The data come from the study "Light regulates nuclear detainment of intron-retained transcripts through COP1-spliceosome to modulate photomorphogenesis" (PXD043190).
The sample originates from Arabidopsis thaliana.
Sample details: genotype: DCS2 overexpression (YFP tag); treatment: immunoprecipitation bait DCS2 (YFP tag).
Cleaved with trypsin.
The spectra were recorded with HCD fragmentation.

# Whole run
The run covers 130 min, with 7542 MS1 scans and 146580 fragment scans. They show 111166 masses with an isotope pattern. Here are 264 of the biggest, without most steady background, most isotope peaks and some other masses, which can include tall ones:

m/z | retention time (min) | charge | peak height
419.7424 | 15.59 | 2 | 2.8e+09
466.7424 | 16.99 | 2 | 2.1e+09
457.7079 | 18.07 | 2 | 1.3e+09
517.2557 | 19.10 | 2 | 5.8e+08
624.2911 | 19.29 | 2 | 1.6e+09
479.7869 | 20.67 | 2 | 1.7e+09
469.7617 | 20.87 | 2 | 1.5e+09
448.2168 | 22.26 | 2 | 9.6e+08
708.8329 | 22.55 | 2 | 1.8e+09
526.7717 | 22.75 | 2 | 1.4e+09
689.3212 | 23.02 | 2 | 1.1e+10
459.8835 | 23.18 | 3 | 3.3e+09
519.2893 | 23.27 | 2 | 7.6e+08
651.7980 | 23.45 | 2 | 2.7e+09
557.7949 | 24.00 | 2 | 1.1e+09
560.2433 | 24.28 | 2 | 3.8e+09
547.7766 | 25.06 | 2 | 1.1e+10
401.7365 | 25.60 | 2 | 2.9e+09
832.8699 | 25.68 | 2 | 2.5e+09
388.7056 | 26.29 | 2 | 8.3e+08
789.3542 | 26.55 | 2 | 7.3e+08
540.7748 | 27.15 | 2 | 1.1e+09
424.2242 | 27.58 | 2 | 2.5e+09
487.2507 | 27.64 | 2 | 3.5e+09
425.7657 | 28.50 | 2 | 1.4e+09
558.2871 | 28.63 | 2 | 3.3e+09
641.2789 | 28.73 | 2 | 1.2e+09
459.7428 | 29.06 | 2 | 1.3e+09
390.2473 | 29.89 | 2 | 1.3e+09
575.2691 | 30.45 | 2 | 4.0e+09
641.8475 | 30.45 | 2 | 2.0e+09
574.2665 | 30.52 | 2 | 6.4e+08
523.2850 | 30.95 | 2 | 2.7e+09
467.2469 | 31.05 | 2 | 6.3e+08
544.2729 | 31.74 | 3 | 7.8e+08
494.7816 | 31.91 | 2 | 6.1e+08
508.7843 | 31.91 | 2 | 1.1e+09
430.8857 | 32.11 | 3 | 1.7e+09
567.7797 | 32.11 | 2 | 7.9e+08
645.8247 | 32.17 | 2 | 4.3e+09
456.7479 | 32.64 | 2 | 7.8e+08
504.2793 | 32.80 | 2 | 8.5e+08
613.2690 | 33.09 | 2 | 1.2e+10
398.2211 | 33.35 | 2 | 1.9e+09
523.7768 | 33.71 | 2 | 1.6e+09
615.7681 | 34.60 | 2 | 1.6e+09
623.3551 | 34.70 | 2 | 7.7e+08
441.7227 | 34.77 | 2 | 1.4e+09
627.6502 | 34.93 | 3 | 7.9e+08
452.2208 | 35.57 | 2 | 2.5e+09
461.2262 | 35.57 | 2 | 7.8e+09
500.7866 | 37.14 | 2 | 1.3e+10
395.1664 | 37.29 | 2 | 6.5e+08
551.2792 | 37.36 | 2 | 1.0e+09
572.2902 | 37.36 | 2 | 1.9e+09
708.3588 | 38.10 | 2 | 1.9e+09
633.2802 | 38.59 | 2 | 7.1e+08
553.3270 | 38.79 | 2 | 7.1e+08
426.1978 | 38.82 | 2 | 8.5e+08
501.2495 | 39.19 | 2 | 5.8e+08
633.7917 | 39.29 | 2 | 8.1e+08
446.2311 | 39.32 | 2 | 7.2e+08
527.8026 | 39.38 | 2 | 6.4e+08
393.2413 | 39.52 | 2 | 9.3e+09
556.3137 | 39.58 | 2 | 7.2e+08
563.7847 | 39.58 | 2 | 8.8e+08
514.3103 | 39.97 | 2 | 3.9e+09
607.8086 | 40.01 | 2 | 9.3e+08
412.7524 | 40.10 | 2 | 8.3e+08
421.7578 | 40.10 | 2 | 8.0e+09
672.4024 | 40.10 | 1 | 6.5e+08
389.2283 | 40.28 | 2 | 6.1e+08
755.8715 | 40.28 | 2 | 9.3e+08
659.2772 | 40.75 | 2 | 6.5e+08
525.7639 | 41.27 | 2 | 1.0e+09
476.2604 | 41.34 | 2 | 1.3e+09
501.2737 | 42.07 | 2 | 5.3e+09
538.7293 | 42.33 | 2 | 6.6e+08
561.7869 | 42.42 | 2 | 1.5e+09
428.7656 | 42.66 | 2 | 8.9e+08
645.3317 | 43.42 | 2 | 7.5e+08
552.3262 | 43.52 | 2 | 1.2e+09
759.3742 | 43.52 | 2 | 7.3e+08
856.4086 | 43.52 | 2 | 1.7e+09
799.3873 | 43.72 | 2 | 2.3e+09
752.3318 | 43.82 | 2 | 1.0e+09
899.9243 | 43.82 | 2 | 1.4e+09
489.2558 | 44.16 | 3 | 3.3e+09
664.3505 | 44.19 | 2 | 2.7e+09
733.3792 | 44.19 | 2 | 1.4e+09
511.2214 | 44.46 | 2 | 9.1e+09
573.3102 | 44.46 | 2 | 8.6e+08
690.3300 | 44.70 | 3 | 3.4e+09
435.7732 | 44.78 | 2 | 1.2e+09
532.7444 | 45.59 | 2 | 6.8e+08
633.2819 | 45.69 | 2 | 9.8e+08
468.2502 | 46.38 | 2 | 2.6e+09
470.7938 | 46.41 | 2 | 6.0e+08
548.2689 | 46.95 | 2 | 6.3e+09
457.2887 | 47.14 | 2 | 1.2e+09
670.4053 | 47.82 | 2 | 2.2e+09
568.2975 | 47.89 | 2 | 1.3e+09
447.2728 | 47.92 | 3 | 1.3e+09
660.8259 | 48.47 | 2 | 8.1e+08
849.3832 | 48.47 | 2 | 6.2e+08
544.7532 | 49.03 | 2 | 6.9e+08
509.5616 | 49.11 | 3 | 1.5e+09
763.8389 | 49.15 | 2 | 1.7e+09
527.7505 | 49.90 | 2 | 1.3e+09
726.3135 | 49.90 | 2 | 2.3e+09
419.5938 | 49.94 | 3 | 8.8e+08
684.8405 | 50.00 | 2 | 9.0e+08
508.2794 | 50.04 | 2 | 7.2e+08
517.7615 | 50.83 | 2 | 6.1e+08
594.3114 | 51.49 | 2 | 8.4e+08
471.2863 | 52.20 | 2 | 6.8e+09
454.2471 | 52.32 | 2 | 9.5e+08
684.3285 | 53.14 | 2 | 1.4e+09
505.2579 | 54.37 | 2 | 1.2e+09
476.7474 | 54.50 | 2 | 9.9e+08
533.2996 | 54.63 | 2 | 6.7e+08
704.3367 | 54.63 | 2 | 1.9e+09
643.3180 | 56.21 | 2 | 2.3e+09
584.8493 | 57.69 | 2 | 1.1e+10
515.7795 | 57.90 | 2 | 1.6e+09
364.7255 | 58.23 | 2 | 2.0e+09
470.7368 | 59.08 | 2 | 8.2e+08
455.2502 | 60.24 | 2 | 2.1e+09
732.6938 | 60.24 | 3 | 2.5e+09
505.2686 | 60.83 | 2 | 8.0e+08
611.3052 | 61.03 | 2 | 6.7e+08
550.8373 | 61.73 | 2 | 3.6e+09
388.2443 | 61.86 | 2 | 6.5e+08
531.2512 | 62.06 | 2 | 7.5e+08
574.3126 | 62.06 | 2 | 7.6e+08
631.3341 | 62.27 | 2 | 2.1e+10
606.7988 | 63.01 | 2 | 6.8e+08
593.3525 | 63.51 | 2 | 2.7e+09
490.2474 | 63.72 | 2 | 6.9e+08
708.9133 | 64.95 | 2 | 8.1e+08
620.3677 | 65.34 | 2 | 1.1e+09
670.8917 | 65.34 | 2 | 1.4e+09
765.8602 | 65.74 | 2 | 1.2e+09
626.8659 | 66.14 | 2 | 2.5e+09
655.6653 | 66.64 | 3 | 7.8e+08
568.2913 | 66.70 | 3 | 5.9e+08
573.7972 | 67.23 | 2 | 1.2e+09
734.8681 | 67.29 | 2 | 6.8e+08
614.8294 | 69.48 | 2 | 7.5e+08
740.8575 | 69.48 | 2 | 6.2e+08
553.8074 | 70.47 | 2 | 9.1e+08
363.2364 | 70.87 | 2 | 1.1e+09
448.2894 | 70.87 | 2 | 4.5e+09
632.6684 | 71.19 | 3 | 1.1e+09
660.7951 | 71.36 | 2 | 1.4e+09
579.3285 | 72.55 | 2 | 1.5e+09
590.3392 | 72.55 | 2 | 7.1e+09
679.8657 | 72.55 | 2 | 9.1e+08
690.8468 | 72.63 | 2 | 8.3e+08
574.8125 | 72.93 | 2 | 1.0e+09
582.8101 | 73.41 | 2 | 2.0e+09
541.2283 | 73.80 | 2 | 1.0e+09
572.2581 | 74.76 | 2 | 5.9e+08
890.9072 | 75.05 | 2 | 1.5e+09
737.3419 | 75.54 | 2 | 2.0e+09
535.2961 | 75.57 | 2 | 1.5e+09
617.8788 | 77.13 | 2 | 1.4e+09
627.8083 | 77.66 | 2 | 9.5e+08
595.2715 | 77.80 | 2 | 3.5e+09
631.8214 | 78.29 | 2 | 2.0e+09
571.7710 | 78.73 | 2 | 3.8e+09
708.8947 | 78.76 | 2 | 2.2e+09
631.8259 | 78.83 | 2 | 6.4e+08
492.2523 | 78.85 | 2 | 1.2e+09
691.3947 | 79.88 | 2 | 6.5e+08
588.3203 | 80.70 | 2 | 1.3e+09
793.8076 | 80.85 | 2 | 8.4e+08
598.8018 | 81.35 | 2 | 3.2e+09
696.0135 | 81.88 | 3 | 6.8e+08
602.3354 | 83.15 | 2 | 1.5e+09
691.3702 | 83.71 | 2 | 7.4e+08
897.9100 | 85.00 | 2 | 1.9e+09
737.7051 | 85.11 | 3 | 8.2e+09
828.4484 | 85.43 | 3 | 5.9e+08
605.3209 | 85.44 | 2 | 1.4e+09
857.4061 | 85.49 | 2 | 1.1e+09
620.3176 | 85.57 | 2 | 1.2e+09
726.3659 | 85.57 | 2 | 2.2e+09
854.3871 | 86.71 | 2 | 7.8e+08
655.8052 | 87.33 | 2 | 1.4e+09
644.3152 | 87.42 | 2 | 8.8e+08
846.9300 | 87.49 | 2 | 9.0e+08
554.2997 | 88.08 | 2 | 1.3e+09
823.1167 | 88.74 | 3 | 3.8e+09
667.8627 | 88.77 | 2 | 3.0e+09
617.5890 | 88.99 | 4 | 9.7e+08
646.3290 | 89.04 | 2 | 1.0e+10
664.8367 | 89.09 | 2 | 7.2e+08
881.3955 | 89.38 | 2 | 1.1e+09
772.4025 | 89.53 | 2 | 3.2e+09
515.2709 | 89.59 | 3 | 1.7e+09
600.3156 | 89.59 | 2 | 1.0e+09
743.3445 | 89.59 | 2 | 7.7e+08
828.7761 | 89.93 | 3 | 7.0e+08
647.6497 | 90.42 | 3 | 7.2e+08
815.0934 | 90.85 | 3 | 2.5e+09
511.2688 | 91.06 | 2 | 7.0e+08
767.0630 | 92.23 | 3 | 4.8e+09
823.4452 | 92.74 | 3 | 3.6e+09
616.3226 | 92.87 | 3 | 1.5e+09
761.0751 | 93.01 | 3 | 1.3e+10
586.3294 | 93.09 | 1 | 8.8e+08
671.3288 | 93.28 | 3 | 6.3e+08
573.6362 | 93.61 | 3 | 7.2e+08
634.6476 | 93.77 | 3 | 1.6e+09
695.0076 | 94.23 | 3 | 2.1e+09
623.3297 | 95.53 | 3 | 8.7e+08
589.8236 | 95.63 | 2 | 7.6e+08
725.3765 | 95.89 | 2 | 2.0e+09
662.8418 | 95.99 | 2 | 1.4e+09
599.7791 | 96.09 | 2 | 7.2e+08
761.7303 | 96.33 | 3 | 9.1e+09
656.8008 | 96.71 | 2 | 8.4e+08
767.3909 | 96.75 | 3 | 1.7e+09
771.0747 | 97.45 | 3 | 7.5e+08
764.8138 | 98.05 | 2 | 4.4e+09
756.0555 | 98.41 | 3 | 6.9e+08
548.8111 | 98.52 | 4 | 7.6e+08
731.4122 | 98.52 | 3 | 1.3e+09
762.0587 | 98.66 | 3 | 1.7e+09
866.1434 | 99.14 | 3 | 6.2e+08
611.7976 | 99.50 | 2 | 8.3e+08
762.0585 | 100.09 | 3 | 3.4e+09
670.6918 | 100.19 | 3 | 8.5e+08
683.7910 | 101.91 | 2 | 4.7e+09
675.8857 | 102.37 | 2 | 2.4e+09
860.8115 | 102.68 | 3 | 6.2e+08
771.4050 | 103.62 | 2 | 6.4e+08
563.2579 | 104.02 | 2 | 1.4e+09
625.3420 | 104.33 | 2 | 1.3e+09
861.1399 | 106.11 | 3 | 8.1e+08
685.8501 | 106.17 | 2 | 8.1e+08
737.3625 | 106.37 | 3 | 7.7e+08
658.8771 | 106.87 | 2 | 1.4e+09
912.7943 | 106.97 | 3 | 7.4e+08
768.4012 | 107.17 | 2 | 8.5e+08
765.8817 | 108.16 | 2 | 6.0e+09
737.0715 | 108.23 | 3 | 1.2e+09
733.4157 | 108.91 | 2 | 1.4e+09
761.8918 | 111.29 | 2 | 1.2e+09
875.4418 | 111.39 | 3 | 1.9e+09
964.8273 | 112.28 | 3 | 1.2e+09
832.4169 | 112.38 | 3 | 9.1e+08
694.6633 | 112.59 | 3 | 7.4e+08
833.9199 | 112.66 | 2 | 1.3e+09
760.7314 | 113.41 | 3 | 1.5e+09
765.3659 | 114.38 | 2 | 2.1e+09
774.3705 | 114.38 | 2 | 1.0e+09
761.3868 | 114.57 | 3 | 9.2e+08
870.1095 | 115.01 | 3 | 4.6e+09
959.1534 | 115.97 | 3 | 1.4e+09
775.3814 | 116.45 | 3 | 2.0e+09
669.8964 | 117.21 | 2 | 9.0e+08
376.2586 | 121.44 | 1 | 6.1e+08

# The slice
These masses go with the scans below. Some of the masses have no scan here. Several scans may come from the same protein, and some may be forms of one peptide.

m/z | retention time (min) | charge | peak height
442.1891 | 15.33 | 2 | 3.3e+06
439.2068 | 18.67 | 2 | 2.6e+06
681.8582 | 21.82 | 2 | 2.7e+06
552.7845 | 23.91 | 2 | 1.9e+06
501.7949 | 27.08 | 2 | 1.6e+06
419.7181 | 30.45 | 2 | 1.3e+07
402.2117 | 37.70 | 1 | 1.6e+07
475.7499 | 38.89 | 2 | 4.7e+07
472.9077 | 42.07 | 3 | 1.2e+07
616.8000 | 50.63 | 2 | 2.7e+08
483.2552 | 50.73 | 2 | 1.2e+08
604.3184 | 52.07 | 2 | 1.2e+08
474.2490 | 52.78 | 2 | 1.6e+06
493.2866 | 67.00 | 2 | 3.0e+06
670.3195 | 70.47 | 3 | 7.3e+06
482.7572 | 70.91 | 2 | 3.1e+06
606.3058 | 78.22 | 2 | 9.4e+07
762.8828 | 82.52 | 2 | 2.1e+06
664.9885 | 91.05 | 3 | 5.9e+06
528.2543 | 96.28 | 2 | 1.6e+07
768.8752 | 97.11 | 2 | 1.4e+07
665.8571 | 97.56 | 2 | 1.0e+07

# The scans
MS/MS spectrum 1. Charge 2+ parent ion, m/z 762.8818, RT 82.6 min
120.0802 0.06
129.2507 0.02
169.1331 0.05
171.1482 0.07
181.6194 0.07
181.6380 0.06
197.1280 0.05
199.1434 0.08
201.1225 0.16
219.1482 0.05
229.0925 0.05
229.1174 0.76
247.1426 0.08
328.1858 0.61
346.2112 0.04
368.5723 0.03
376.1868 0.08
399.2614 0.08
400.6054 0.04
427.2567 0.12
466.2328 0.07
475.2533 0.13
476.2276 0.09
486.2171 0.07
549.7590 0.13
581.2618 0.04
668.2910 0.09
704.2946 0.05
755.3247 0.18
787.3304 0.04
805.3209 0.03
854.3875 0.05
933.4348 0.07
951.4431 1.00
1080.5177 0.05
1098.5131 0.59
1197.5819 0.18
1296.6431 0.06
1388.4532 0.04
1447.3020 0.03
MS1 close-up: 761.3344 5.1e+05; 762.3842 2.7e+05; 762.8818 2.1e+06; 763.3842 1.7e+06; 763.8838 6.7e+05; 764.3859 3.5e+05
Putative peptide: VEVVFPVSSDSMTK
Conf.: 99%
From: Quinolinate synthase, chloroplastic (QS, Q9FGS4)
Fragment annotation: F immonium at 120.0802, int. PV-CO at 169.1331, int. VV-CO at 171.1482, int. PV at 197.1280, int. VV at 199.1434, a2+ at 201.1225, int. VF-CO at 219.1482, b2+ at 229.1174, int. VF at 247.1426, b3+ at 328.1858, int. VVF at 346.2112, a4+ at 399.2614, b4+ at 427.2567, y4+ at 466.2328, int. EVVF at 475.2533, y9++ at 476.2276, int. PVSSD at 486.2171, y10++ at 549.7590, y5+ at 581.2618, y6+ at 668.2910, y7+ at 755.3247, y8+ at 854.3875, y9-H2O+ at 933.4348, y9+ at 951.4431, y10+ at 1098.5131, y11+ at 1197.5819, y12+ at 1296.6431

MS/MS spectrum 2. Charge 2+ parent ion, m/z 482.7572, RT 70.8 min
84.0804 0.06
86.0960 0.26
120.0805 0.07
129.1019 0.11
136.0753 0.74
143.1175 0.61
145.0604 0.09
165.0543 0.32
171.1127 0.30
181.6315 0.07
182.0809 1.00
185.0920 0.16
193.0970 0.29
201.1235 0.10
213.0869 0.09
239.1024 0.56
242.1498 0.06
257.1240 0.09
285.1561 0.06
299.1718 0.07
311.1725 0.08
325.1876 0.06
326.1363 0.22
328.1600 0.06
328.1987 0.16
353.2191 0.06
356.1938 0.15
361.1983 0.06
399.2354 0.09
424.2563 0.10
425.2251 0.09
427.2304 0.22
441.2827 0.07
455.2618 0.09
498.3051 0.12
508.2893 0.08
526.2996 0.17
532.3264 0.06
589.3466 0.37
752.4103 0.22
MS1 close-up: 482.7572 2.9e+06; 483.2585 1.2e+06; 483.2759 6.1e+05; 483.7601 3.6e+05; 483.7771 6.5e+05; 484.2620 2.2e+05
Putative peptide: AVAGAGVLSGY
Conf.: 99%
From: ADP,ATP carrier protein 1, mitochondrial (AAC1, P31167)
Fragment annotation: L/I immonium at 86.0960, Y immonium at 136.0753, a2+ at 143.1175, int. SG at 145.0604, b2+ at 171.1127, y1+ at 182.0809, int. LS at 201.1235, y2+ at 239.1024, b3+ at 242.1498, int. AGAG at 257.1240, int. GAGV at 285.1561, b4+ at 299.1718, y3+ at 326.1363, a6+ at 399.2354, b6+ at 427.2304, a7+ at 498.3051, b7-H2O+ at 508.2893, b7+ at 526.2996

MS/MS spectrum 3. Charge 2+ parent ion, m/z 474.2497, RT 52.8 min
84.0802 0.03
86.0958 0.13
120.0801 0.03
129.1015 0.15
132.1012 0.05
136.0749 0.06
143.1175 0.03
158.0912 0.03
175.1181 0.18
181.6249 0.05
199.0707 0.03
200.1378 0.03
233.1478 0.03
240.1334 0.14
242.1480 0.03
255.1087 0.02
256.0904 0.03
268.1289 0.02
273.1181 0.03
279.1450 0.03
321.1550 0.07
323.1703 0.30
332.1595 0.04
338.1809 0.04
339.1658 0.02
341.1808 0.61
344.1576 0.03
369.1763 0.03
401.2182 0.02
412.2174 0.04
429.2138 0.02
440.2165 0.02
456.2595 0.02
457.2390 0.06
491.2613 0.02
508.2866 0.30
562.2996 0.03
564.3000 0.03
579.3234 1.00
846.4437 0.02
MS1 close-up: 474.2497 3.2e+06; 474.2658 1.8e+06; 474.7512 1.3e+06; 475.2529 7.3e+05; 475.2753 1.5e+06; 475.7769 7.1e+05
Putative peptide: TD(-18.01)GIAGLYR
Conf.: 60%
Not ruled out: T(-18.01)DGIAGLYR (confidence 30%)
The peaks do not settle the modification site.
From: ADP,ATP carrier protein 1, mitochondrial (AAC1, P31167)
Fragment annotation, taking the likeliest candidate: L/I immonium at 86.0958, Y immonium at 136.0749, y1-NH3+ at 158.0912, y1+ at 175.1181, b2+ at 199.0707, int. GIA at 242.1480, b3+ at 256.0904, int. D(-18.01)GI at 268.1289, y2-NH3+ at 321.1550, y2+ at 338.1809, int. D(-18.01)GIA at 339.1658, a4+ at 341.1808, b4+ at 369.1763, a5+ at 412.2174, b5+ at 440.2165, y4-NH3+ at 491.2613, y4+ at 508.2866, y5-NH3+ at 562.2996, y5+ at 579.3234, y8+ at 846.4437

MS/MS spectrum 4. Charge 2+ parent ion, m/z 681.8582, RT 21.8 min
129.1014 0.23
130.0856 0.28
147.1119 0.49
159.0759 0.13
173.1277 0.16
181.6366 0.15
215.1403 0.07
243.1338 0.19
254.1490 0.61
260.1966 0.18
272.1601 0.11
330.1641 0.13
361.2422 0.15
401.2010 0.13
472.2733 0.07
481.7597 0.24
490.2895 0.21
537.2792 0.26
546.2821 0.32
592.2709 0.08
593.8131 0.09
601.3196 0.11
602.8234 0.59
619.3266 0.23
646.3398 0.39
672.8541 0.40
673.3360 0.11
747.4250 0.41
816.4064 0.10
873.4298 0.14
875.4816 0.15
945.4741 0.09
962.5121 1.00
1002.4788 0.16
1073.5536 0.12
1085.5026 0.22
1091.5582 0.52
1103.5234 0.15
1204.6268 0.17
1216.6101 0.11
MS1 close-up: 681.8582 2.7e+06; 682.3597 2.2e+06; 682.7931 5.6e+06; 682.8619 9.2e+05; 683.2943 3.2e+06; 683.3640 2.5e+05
Putative peptide: ASLESQKEETIK
Conf.: 99%
From: AT4g32260/F10M6_100 (PDE334, Q42139)
Fragment annotation: y1-H2O+ at 129.1014, y1-NH3+ at 130.0856, y1+ at 147.1119, b2+ at 159.0759, int. TI at 215.1403, int. LE at 243.1338, b3-H2O+ at 254.1490, y2+ at 260.1966, b3+ at 272.1601, int. SLE at 330.1641, y3+ at 361.2422, b4+ at 401.2010, y4-H2O+ at 472.2733, y8++ at 481.7597, y4+ at 490.2895, y9-H2O++ at 537.2792, y9++ at 546.2821, y10-H2O++ at 593.8131, y5-H2O+ at 601.3196, y10++ at 602.8234, y5+ at 619.3266, y11++ at 646.3398, p-H2O++ at 672.8541, p-NH3++ at 673.3360, y6+ at 747.4250, b8+ at 873.4298, y7+ at 875.4816, y8+ at 962.5121, b9+ at 1002.4788, y9-H2O+ at 1073.5536, b10-H2O+ at 1085.5026, y9+ at 1091.5582, b10+ at 1103.5234, y10+ at 1204.6268, b11+ at 1216.6101

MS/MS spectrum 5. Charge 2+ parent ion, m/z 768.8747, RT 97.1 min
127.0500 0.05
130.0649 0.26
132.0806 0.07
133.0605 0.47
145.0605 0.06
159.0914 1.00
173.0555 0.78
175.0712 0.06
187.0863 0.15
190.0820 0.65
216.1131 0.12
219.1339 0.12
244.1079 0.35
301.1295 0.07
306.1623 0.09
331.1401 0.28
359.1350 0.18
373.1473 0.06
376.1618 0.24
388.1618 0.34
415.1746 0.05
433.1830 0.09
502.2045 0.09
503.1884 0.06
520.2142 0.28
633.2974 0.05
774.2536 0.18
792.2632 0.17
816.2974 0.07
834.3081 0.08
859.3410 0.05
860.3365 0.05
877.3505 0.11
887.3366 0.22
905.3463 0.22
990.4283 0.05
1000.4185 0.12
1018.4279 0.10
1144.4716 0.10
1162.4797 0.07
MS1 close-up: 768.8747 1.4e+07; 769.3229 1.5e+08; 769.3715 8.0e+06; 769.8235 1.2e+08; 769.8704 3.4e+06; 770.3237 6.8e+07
Putative peptide: WFAGNLASGGAAGASSL
Conf.: 60%
From: ADP,ATP carrier protein 1, mitochondrial (AAC1, P31167) (or a close relative), if the peptide is right
Fragment annotation: W immonium at 159.0914, y2+ at 219.1339, y3+ at 306.1623

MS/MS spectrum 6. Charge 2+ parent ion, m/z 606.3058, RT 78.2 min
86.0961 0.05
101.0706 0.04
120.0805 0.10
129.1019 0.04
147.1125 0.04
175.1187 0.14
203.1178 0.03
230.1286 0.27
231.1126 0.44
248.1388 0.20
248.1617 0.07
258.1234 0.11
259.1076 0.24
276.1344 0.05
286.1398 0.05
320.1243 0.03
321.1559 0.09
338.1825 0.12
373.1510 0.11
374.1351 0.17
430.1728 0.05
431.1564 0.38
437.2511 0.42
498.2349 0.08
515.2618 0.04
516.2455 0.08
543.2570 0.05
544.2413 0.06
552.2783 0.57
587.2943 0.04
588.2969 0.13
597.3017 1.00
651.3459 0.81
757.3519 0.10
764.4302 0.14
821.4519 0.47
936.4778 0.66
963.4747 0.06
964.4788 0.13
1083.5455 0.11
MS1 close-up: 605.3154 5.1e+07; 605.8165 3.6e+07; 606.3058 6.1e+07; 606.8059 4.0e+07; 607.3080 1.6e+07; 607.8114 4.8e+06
Putative peptide: QFDGLVDVYR
Conf.: 99%
From: ADP,ATP carrier protein 1, mitochondrial (AAC1, P31167)
Fragment annotation: L/I immonium at 86.0961, a1+ at 101.0706, F immonium at 120.0805, y1+ at 175.1187, a2+ at 248.1388, b2-H2O+ at 258.1234, b2-NH3+ at 259.1076, b2+ at 276.1344, int. DGL at 286.1398, int. FDG at 320.1243, y2-NH3+ at 321.1559, y2+ at 338.1825, b3-H2O+ at 373.1510, b3-NH3+ at 374.1351, b4-H2O+ at 430.1728, b4-NH3+ at 431.1564, y3+ at 437.2511, b5-H2O+ at 543.2570, b5-NH3+ at 544.2413, y4+ at 552.2783, p-H2O++ at 597.3017, y5+ at 651.3459, b7-H2O+ at 757.3519, y6+ at 764.4302, y7+ at 821.4519, y8+ at 936.4778, y9+ at 1083.5455

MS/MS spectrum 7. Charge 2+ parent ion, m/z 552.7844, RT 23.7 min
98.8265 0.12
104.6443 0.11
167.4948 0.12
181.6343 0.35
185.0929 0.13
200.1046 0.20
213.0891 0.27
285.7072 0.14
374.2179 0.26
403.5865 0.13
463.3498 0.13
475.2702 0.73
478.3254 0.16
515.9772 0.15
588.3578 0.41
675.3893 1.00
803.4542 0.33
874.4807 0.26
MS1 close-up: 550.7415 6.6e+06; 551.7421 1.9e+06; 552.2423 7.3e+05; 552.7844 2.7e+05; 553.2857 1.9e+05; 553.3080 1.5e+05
Putative peptide: ETAQSITGAAR
Conf.: 99%
From: PRA1 family protein D (PRA1D, P93829)
Fragment annotation: int. AQ at 200.1046, b2-H2O+ at 213.0891, y4+ at 374.2179, y5+ at 475.2702, y6+ at 588.3578, y7+ at 675.3893, y8+ at 803.4542, y9+ at 874.4807

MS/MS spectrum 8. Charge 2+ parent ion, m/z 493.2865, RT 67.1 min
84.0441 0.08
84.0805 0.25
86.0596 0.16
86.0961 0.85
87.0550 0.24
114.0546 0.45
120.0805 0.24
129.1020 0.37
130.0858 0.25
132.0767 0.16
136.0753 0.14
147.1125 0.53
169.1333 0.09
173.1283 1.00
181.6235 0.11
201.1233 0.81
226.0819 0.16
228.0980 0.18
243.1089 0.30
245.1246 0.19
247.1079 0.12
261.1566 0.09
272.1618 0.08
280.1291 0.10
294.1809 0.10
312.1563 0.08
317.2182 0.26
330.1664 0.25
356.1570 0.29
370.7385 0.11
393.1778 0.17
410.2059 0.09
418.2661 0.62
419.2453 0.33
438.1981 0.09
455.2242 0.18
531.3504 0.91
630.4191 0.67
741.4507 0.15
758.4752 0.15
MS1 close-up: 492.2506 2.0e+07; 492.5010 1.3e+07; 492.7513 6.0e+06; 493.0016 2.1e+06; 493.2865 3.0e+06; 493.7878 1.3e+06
Putative peptide: (+42.01)-ANQVITGIK
Conf.: 99%
From: PRA1 family protein D (PRA1D, P93829)
Fragment annotation: Q-NH3 immonium at 84.0441, K-NH3 immonium at 84.0805, a1+ at 86.0596, L/I immonium at 86.0961, N immonium at 87.0550, b1+ at 114.0546, y1-H2O+ at 129.1020, y1-NH3+ at 130.0858, y1+ at 147.1125, y4-NH3++ at 201.1233, b2+ at 228.0980, int. NQ at 243.1089, int. ITG at 272.1618, y3+ at 317.2182, b3+ at 356.1570, y7-H2O++ at 370.7385, y4+ at 418.2661, b4-NH3+ at 438.1981, b4+ at 455.2242, y5+ at 531.3504, y6+ at 630.4191, y7-NH3+ at 741.4507, y7+ at 758.4752

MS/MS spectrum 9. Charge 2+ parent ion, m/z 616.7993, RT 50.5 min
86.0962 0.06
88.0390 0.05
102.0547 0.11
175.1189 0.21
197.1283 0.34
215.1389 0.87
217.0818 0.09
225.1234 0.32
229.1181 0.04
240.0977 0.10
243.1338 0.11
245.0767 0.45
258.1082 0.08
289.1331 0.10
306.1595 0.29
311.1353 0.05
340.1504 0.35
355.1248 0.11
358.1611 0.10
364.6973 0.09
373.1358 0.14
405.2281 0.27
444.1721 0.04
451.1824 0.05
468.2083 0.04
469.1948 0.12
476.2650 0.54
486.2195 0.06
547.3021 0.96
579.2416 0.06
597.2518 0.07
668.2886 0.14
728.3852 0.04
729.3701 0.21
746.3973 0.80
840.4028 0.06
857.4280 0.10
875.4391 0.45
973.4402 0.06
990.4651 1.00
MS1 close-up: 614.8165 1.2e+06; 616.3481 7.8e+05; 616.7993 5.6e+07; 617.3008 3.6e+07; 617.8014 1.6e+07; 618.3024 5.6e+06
Putative peptide: ELDEQAAAVMR
Conf.: 99%
From: AT4g32260/F10M6_100 (PDE334, Q42139)
Fragment annotation: L/I immonium at 86.0962, D immonium at 88.0390, a1+ at 102.0547, y1+ at 175.1189, a2+ at 215.1389, int. DE-CO at 217.0818, b2-H2O+ at 225.1234, int. LD at 229.1181, int. EQ-H2O at 240.0977, b2+ at 243.1338, int. DE at 245.0767, int. EQ at 258.1082, y2-NH3+ at 289.1331, y2+ at 306.1595, b3-H2O+ at 340.1504, int. DEQ-H2O at 355.1248, b3+ at 358.1611, int. DEQ at 373.1358, y3+ at 405.2281, int. DEQA at 444.1721, b4-H2O+ at 469.1948, y4+ at 476.2650, int. LDEQ at 486.2195, y5+ at 547.3021, b5-H2O+ at 597.2518, b6-H2O+ at 668.2886, y7-NH3+ at 729.3701, y7+ at 746.3973, y8-H2O+ at 857.4280, y8+ at 875.4391, y9-NH3+ at 973.4402, y9+ at 990.4651

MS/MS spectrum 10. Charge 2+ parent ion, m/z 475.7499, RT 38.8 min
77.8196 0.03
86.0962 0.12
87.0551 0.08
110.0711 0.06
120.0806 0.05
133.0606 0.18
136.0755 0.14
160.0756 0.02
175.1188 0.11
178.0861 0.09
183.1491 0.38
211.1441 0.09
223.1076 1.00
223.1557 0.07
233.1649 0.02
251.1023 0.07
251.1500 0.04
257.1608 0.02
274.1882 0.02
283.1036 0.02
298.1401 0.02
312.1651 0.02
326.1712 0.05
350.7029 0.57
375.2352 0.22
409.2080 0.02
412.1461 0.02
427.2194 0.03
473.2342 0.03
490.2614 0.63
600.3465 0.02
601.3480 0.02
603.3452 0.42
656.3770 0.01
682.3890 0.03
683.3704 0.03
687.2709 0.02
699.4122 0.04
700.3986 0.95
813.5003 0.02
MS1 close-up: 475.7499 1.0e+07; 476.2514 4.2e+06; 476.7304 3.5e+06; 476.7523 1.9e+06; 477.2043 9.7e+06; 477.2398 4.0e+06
Putative peptide: SYPIDTVR
Conf.: 99%
From: ADP,ATP carrier protein 1, mitochondrial (AAC1, P31167) (or a close relative)
Fragment annotation: L/I immonium at 86.0962, Y immonium at 136.0755, y1+ at 175.1188, int. PI-CO at 183.1491, int. PI at 211.1441, a2+ at 223.1076, b2+ at 251.1023, y2-NH3+ at 257.1608, y2+ at 274.1882, int. PID at 326.1712, y6++ at 350.7029, y3+ at 375.2352, int. PIDT at 427.2194, y4-NH3+ at 473.2342, y4+ at 490.2614, y5+ at 603.3452, y6-H2O+ at 682.3890, y6-NH3+ at 683.3704, y6+ at 700.3986

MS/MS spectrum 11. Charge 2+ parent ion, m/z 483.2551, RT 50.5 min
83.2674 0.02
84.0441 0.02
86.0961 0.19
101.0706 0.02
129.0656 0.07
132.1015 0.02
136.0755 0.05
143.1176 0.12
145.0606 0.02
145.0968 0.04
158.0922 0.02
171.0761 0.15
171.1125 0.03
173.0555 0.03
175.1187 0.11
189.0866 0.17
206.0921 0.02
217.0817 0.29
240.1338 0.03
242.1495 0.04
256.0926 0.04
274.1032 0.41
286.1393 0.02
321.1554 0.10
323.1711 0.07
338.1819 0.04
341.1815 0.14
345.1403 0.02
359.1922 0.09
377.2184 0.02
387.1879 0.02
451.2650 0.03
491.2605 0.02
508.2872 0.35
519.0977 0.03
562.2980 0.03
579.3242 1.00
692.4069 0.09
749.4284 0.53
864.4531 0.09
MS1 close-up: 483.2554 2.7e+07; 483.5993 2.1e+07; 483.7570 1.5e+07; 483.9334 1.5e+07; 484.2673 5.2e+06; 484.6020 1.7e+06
Putative peptide: TDGIAGLYR
Conf.: 99%
From: ADP,ATP carrier protein 1, mitochondrial (AAC1, P31167)
Fragment annotation: L/I immonium at 86.0961, int. AG-CO at 101.0706, int. AG at 129.0656, Y immonium at 136.0755, int. GI-CO at 143.1176, int. DG-CO at 145.0606, y1-NH3+ at 158.0922, int. GI at 171.1125, int. DG at 173.0555, y1+ at 175.1187, a2+ at 189.0866, b2+ at 217.0817, int. GIA at 242.1495, b3-H2O+ at 256.0926, b3+ at 274.1032, int. DGI at 286.1393, y2-NH3+ at 321.1554, y2+ at 338.1819, a4+ at 359.1922, b4+ at 387.1879, y3+ at 451.2650, y4-NH3+ at 491.2605, y4+ at 508.2872, y5-NH3+ at 562.2980, y5+ at 579.3242, y6+ at 692.4069, y7+ at 749.4284, y8+ at 864.4531

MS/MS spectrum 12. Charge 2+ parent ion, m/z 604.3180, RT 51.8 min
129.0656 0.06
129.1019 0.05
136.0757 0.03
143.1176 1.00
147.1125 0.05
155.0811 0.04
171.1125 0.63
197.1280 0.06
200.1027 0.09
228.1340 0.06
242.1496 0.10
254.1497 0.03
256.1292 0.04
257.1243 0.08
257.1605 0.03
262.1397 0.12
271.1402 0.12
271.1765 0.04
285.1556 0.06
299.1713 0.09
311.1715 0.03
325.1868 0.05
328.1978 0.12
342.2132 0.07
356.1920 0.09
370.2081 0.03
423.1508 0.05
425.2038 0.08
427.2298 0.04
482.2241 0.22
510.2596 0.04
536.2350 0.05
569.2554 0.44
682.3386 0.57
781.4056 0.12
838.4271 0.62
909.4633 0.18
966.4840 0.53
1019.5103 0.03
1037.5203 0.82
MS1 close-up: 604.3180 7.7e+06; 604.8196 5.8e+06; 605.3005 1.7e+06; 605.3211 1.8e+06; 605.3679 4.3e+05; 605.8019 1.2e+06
Relative to scan 2, this peptide measures about 243.12 Da heavier. Shared peaks include that scan's b2+, b3+, b4+ and b6+. Moved by the same mass: scan 2's y1+ to 425.2038 (y3+ here), y2+ to 482.2241 (y4+ here), y3+ to 569.2554 (y5+ here).
Putative peptide: AVAGAGVLSGYDK
Conf.: 99%
From: ADP,ATP carrier protein 1, mitochondrial (AAC1, P31167)
Fragment annotation: int. AG at 129.0656, y1-H2O+ at 129.1019, Y immonium at 136.0757, a2+ at 143.1176, y1+ at 147.1125, b2+ at 171.1125, int. AGA at 200.1027, int. VAG at 228.1340, b3+ at 242.1496, int. AGAG at 257.1243, y2+ at 262.1397, a4+ at 271.1765, int. GAGV at 285.1556, b4+ at 299.1713, a5+ at 342.2132, b5+ at 370.2081, int. SGYD at 423.1508, y3+ at 425.2038, b6+ at 427.2298, y4+ at 482.2241, y11-H2O++ at 510.2596, y5+ at 569.2554, y6+ at 682.3386, y7+ at 781.4056, y8+ at 838.4271, y9+ at 909.4633, y10+ at 966.4840, y11-H2O+ at 1019.5103, y11+ at 1037.5203

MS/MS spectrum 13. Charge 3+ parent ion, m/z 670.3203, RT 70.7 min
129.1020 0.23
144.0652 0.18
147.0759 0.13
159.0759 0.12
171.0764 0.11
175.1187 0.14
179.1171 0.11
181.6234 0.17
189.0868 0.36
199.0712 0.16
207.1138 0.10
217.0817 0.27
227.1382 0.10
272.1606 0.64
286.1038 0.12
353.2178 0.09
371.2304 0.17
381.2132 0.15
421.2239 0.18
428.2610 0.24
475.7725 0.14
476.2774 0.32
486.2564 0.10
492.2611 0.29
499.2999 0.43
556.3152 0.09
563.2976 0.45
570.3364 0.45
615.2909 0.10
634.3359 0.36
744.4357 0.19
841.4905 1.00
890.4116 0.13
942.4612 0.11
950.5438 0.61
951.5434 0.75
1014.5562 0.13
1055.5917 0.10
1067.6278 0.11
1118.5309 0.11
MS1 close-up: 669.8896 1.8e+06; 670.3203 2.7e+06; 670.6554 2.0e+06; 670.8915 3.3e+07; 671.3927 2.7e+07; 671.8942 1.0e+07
Putative peptide: DTSTEVKELDEQAAAVM(+15.99)R
Conf.: 90%
From: AT4g32260/F10M6_100 (PDE334, Q42139)
Fragment annotation: y1+ at 175.1187, a2+ at 189.0868, b2-H2O+ at 199.0712, b2+ at 217.0817, b3-H2O+ at 286.1038, int. KEL-H2O at 353.2178, int. KEL at 371.2304, y3+ at 421.2239, y4-CH4SO+ at 428.2610, int. EVKE at 486.2564, y4+ at 492.2611, y5-CH4SO+ at 499.2999, y5+ at 563.2976, y6-CH4SO+ at 570.3364, y6+ at 634.3359, b8+ at 890.4116, y9-CH4SO+ at 942.4612, b10+ at 1118.5309

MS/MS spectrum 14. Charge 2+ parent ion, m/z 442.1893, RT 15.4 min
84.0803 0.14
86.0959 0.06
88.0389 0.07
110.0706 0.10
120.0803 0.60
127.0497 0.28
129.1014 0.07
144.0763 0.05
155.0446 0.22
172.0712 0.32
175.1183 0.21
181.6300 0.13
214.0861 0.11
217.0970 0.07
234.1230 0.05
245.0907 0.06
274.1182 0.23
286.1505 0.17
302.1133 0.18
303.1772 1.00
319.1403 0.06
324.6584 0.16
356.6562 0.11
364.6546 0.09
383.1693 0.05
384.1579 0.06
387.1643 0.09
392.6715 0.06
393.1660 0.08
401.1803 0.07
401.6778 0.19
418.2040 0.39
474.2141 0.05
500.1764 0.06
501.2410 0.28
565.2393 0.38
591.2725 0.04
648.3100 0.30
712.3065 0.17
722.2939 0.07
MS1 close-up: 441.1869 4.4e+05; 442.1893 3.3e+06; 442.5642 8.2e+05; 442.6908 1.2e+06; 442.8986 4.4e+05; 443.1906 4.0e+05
Putative peptide: GNFM(+15.99)DQR
Conf.: 99%
From: AT4g32260/F10M6_100 (PDE334, Q42139)
Fragment annotation: D immonium at 88.0389, F immonium at 120.0803, a2+ at 144.0763, b2-NH3+ at 155.0446, b2+ at 172.0712, y1+ at 175.1183, y4-H2O++ at 274.1182, y2-NH3+ at 286.1505, b3-NH3+ at 302.1133, y2+ at 303.1772, b3+ at 319.1403, y5-CH4SO++ at 324.6584, y5++ at 356.6562, y3-NH3+ at 401.1803, y3+ at 418.2040, y4-CH4SO+ at 501.2410, y4+ at 565.2393, y5-CH4SO+ at 648.3100, y5+ at 712.3065

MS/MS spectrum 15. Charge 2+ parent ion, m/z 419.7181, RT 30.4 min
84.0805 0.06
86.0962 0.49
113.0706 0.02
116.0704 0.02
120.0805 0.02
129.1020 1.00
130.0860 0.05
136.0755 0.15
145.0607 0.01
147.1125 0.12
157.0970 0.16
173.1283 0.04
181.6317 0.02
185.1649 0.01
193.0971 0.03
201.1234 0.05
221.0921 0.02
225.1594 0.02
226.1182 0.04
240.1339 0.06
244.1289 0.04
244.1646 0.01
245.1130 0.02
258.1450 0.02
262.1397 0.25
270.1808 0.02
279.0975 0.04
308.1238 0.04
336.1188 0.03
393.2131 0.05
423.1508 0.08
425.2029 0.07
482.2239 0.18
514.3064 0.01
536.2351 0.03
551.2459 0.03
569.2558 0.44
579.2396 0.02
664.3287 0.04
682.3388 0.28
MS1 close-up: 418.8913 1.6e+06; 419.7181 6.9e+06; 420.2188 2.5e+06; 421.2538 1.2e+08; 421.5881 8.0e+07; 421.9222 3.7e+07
Compared with scan 12, this peptide measures about 369.20 Da lighter. Shared peaks include that scan's y1+, y2+, y3+, y4+, y5+ and y6+.
Putative peptide: GVLSGYDK
Conf.: 99%
From: ADP,ATP carrier protein 1, mitochondrial (AAC1, P31167)
Fragment annotation: K-NH3 immonium at 84.0805, L/I immonium at 86.0962, a2+ at 129.1020, y1-NH3+ at 130.0860, Y immonium at 136.0755, int. SG at 145.0607, y1+ at 147.1125, b2+ at 157.0970, int. LS-CO at 173.1283, int. GY-CO at 193.0971, int. LS at 201.1234, int. GY at 221.0921, int. LSG-H2O at 240.1339, y2-H2O+ at 244.1289, y2-NH3+ at 245.1130, int. LSG at 258.1450, y2+ at 262.1397, b3+ at 270.1808, int. YD at 279.0975, int. SGY at 308.1238, int. GYD at 336.1188, int. SGYD at 423.1508, y3+ at 425.2029, y4+ at 482.2239, y5-H2O+ at 551.2459, y5+ at 569.2558, y6-H2O+ at 664.3287, y6+ at 682.3388

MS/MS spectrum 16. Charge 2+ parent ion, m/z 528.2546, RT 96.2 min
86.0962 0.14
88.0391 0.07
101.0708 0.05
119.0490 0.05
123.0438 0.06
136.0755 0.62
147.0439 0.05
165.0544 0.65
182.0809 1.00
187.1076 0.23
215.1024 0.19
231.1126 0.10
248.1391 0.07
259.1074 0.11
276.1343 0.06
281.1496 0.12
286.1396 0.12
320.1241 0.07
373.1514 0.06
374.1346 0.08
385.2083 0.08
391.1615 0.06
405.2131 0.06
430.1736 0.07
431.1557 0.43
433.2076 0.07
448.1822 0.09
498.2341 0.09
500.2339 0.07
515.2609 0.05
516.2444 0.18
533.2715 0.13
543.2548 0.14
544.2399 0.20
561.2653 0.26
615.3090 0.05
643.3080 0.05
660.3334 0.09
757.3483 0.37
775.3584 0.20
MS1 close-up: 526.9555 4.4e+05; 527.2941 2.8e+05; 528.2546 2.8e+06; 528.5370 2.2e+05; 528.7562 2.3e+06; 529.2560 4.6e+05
Relative to scan 6, this peptide measures about 156.10 Da lighter. The peaks in common include scan 6's b2+. Shifted by that mass: that scan's y2+ to 182.0809 (y1+ here), y3+ to 281.1496 (y2+ here).
Putative peptide: QFDGLVDVY
Conf.: 99%
From: ADP,ATP carrier protein 1, mitochondrial (AAC1, P31167)
Fragment annotation: L/I immonium at 86.0962, D immonium at 88.0391, a1+ at 101.0708, Y immonium at 136.0755, y1+ at 182.0809, int. VD-CO at 187.1076, int. VD at 215.1024, a2+ at 248.1391, b2-NH3+ at 259.1074, b2+ at 276.1343, y2+ at 281.1496, int. DGL at 286.1396, int. FDG at 320.1241, b3-H2O+ at 373.1514, b3-NH3+ at 374.1346, int. DGLV at 385.2083, b3+ at 391.1615, b4-H2O+ at 430.1736, b4-NH3+ at 431.1557, int. FDGL at 433.2076, b4+ at 448.1822, a5+ at 533.2715, b5-H2O+ at 543.2548, b5-NH3+ at 544.2399, b5+ at 561.2653, b6-NH3+ at 643.3080, b6+ at 660.3334, b7-H2O+ at 757.3483, b7+ at 775.3584

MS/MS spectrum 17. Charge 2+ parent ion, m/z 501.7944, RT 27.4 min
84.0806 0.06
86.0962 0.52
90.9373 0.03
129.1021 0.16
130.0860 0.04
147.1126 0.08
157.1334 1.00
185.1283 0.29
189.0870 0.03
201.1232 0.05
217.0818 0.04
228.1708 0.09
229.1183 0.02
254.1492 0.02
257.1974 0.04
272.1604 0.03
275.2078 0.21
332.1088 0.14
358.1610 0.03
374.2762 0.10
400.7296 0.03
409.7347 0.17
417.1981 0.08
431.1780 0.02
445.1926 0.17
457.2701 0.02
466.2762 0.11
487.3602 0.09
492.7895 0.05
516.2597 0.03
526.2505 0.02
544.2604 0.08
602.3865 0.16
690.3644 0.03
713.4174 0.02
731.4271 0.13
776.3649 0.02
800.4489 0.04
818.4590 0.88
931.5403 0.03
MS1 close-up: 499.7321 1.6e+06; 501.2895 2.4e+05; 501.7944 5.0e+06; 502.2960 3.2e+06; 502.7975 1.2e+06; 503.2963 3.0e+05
Putative peptide: ALSEDIVKK
Conf.: 99%
From: AT4g32260/F10M6_100 (PDE334, Q42139)
Fragment annotation: K-NH3 immonium at 84.0806, L/I immonium at 86.0962, y1-H2O+ at 129.1021, y1-NH3+ at 130.0860, y1+ at 147.1126, a2+ at 157.1334, b2+ at 185.1283, int. SE-CO at 189.0870, int. LS at 201.1232, int. SE at 217.0818, int. VK at 228.1708, int. DI at 229.1183, b3-H2O+ at 254.1492, y2-H2O+ at 257.1974, b3+ at 272.1604, y2+ at 275.2078, int. SED at 332.1088, int. EDI at 358.1610, y3+ at 374.2762, y7-H2O++ at 400.7296, y7++ at 409.7347, int. LSED at 445.1926, y8-H2O++ at 457.2701, y8++ at 466.2762, y4+ at 487.3602, p-H2O++ at 492.7895, y5+ at 602.3865, y6-H2O+ at 713.4174, y6+ at 731.4271, y7-H2O+ at 800.4489, y7+ at 818.4590, y8+ at 931.5403

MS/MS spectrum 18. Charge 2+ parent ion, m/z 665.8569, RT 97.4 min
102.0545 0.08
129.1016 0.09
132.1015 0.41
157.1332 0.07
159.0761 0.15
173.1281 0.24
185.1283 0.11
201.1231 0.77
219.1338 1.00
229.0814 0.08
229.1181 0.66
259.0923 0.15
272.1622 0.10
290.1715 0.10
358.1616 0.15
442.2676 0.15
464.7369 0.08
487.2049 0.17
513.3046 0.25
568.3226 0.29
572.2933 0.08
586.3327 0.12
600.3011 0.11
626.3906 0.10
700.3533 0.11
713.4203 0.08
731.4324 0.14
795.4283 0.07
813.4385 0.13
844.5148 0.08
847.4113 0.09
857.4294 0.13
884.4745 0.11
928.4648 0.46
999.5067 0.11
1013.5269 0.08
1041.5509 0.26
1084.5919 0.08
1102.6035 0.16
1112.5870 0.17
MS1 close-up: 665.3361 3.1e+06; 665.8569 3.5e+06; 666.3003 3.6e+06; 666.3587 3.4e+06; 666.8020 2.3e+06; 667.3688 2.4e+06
Putative peptide: VEEELKEALASL
Conf.: 99%
From: AT4g32260/F10M6_100 (PDE334, Q42139)
Fragment annotation: E immonium at 102.0545, y1+ at 132.1015, int. AL-CO at 157.1332, int. AS at 159.0761, int. AL at 185.1283, a2+ at 201.1231, y2+ at 219.1338, b2+ at 229.1181, int. EE at 259.0923, y3-H2O+ at 272.1622, y3+ at 290.1715, b3+ at 358.1616, int. LKEA at 442.2676, b8++ at 464.7369, b4+ at 487.2049, y7-H2O+ at 713.4203, y7+ at 731.4324, y8+ at 844.5148, b7+ at 857.4294, b8+ at 928.4648, b9+ at 1041.5509, y10-H2O+ at 1084.5919, y10+ at 1102.6035, b10+ at 1112.5870

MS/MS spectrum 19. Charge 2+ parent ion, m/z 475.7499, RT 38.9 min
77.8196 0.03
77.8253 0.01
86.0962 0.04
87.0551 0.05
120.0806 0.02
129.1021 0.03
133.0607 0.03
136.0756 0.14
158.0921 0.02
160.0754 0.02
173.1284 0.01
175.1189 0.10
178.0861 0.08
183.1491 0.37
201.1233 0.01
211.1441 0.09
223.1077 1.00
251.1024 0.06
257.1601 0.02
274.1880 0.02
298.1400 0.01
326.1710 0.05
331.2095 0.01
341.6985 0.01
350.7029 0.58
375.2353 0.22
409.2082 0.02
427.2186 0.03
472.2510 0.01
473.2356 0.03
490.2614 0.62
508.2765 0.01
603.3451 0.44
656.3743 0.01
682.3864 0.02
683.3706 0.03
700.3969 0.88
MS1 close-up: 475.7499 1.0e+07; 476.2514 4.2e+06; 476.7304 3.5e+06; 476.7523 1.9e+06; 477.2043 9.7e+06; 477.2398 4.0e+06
Same precursor as scan 10 and at about the same time. The peaks in common include that scan's b2+, y1+, y2+, y3+, y4+, y5+, y6+ and y6++.
Putative peptide: SYPIDTVR
Conf.: 99%
From: ADP,ATP carrier protein 1, mitochondrial (AAC1, P31167) (or a close relative)
Fragment annotation: L/I immonium at 86.0962, Y immonium at 136.0756, y1-NH3+ at 158.0921, int. TV-CO at 173.1284, y1+ at 175.1189, int. PI-CO at 183.1491, int. TV at 201.1233, int. PI at 211.1441, a2+ at 223.1077, b2+ at 251.1024, y2-NH3+ at 257.1601, y2+ at 274.1880, int. PID at 326.1710, y6-H2O++ at 341.6985, y6++ at 350.7029, y3+ at 375.2353, int. PIDT at 427.2186, y4-H2O+ at 472.2510, y4-NH3+ at 473.2356, y4+ at 490.2614, y5+ at 603.3451, y6-H2O+ at 682.3864, y6-NH3+ at 683.3706, y6+ at 700.3969

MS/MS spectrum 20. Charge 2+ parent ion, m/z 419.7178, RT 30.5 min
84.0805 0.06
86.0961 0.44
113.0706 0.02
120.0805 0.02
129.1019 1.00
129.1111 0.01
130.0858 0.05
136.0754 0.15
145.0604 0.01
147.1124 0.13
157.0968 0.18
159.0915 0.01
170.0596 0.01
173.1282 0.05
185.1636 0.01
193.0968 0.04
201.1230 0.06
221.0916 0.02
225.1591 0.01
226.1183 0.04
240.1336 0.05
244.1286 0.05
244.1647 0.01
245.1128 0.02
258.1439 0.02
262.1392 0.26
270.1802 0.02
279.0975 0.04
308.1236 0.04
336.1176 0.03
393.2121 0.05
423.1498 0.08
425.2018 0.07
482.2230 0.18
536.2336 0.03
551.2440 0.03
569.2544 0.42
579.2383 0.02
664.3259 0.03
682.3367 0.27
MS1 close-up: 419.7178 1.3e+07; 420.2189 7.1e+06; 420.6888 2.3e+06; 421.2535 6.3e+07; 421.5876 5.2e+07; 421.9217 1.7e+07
The same precursor as scan 15 and at about the same time. The peaks in common include scan 15's b2+, b3+, y1+, y2+, y3+, y4+, y5+ and y6+.
Putative peptide: GVLSGYDK
Conf.: 99%
From: ADP,ATP carrier protein 1, mitochondrial (AAC1, P31167)
Fragment annotation: K-NH3 immonium at 84.0805, L/I immonium at 86.0961, a2+ at 129.1019, y1-NH3+ at 130.0858, Y immonium at 136.0754, int. SG at 145.0604, y1+ at 147.1124, b2+ at 157.0968, int. LS-CO at 173.1282, int. GY-CO at 193.0968, int. LS at 201.1230, int. GY at 221.0916, int. LSG-H2O at 240.1336, y2-H2O+ at 244.1286, y2-NH3+ at 245.1128, int. LSG at 258.1439, y2+ at 262.1392, b3+ at 270.1802, int. YD at 279.0975, int. SGY at 308.1236, int. GYD at 336.1176, int. SGYD at 423.1498, y3+ at 425.2018, y4+ at 482.2230, y5-H2O+ at 551.2440, y5+ at 569.2544, y6-H2O+ at 664.3259, y6+ at 682.3367

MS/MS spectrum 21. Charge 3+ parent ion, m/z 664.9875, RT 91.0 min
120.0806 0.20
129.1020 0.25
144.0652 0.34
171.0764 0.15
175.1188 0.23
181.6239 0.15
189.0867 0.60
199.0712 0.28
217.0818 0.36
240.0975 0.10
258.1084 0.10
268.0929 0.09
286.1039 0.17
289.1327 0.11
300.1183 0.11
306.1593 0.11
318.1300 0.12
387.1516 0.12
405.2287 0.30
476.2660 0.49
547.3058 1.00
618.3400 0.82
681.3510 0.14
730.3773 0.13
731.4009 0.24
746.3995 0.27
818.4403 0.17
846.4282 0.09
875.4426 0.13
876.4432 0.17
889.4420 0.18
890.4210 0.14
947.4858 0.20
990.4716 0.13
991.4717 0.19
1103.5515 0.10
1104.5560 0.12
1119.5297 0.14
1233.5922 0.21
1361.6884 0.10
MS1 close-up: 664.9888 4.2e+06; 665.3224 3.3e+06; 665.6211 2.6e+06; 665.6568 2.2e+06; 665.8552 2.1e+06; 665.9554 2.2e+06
Relative to scan 13, the neutral mass is about 16.00 Da lighter. Shared peaks include that scan's b2+, b8+ and y1+. Shifted by that mass: scan 13's y3+ to 405.2287, y4+ to 476.2660, y5+ to 547.3058, y6+ to 618.3400.
Putative peptide: DTSTEVKELDEQAAAVMR
Conf.: 99%
From: AT4g32260/F10M6_100 (PDE334, Q42139)
Fragment annotation: y1+ at 175.1188, a2+ at 189.0867, b2-H2O+ at 199.0712, b2+ at 217.0818, int. EQ-H2O at 240.0975, int. EQ at 258.1084, b3-H2O+ at 286.1039, y2-NH3+ at 289.1327, int. STE-H2O at 300.1183, y2+ at 306.1593, int. STE at 318.1300, b4-H2O+ at 387.1516, y3+ at 405.2287, y4+ at 476.2660, y5+ at 547.3058, y6+ at 618.3400, y13++ at 730.3773, y7+ at 746.3995, y8+ at 875.4426, b8+ at 890.4210, y9+ at 990.4716, y10+ at 1103.5515, y10+ 13C at 1104.5560

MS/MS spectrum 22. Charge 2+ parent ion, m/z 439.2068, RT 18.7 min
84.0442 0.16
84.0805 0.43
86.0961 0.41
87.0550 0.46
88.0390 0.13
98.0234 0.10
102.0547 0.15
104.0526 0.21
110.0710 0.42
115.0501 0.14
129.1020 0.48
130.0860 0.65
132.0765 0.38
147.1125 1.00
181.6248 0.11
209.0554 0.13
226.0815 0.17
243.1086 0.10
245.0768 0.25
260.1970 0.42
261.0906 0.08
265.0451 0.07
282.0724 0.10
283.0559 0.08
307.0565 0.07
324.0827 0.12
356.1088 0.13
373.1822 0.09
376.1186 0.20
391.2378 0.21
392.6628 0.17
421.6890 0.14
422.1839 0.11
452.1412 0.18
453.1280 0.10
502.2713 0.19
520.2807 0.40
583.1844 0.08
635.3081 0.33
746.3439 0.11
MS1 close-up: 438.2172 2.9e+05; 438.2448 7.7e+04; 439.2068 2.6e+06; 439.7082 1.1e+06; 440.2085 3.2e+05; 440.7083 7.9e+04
Putative peptide: NQDEMIK
Conf.: 75%
Not ruled out: NQDEMLK (confidence 20%)
I/L variants: identical fragment masses.
From: ADP,ATP carrier protein 1, mitochondrial (AAC1, P31167) (or a close relative)
Fragment annotation, taking the likeliest candidate: E-H2O immonium at 84.0442, K-NH3 immonium at 84.0805, L/I immonium at 86.0961, a1+ at 87.0550, D immonium at 88.0390, E immonium at 102.0547, M immonium at 104.0526, y1-H2O+ at 129.1020, y1-NH3+ at 130.0860, y1+ at 147.1125, b2-NH3+ at 226.0815, b2+ at 243.1086, int. DE at 245.0768, y2+ at 260.1970, int. EM at 261.0906, y6-H2O++ at 373.1822, int. DEM at 376.1186, y3+ at 391.2378, y4-H2O+ at 502.2713, y4+ at 520.2807, y5+ at 635.3081, y6-NH3+ at 746.3439

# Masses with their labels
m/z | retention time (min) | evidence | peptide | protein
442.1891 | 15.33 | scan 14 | GNFM(+15.99)DQR | PDE334
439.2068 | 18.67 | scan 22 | NQDEMIK (I or L uncertain) | AAC1 (or a close relative)
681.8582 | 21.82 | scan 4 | ASLESQKEETIK | PDE334
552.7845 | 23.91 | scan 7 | ETAQSITGAAR | PRA1D
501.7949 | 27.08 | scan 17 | ALSEDIVKK | PDE334
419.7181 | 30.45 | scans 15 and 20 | GVLSGYDK | AAC1
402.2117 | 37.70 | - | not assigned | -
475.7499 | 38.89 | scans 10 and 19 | SYPIDTVR | AAC1 (or a close relative)
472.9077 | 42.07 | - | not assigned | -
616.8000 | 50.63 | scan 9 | ELDEQAAAVMR | PDE334
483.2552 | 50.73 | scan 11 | TDGIAGLYR | AAC1
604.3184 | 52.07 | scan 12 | AVAGAGVLSGYDK | AAC1
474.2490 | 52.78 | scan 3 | TD(-18.01)GIAGLYR (site uncertain) | AAC1
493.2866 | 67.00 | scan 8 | (+42.01)-ANQVITGIK | PRA1D
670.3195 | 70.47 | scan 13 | DTSTEVKELDEQAAAVM(+15.99)R | PDE334
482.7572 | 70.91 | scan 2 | AVAGAGVLSGY | AAC1
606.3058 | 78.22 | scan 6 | QFDGLVDVYR | AAC1
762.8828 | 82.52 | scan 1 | VEVVFPVSSDSMTK | QS
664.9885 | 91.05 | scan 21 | DTSTEVKELDEQAAAVMR | PDE334
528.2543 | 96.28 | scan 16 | QFDGLVDVY | AAC1
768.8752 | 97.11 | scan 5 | WFAGNLASGGAAGASSL (uncertain) | AAC1 (or a close relative), if the peptide is right
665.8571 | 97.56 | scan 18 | VEEELKEALASL | PDE334

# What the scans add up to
- Scans 2, 3, 6, 10, 11, 12, 15, 16, 19, 20 and 22: 8 peptides of ADP,ATP carrier protein 1, mitochondrial (AAC1, P31167). These scans cover residues 110-116, 228-237, 242-250, 304-311 and 354-366 of its 381 residues. 2 of the peptides could also come from a close relative. Scan 5 may belong here too.
- Scans 4, 9, 13, 14, 17, 18 and 21: 6 peptides of AT4g32260/F10M6_100 (PDE334, Q42139). These scans cover residues 111-117, 130-147, 179-199 and 207-215 of its 219 residues.
- Scans 7 and 8: 2 peptides of PRA1 family protein D (PRA1D, P93829). These scans cover residues 2-21 of its 182 residues.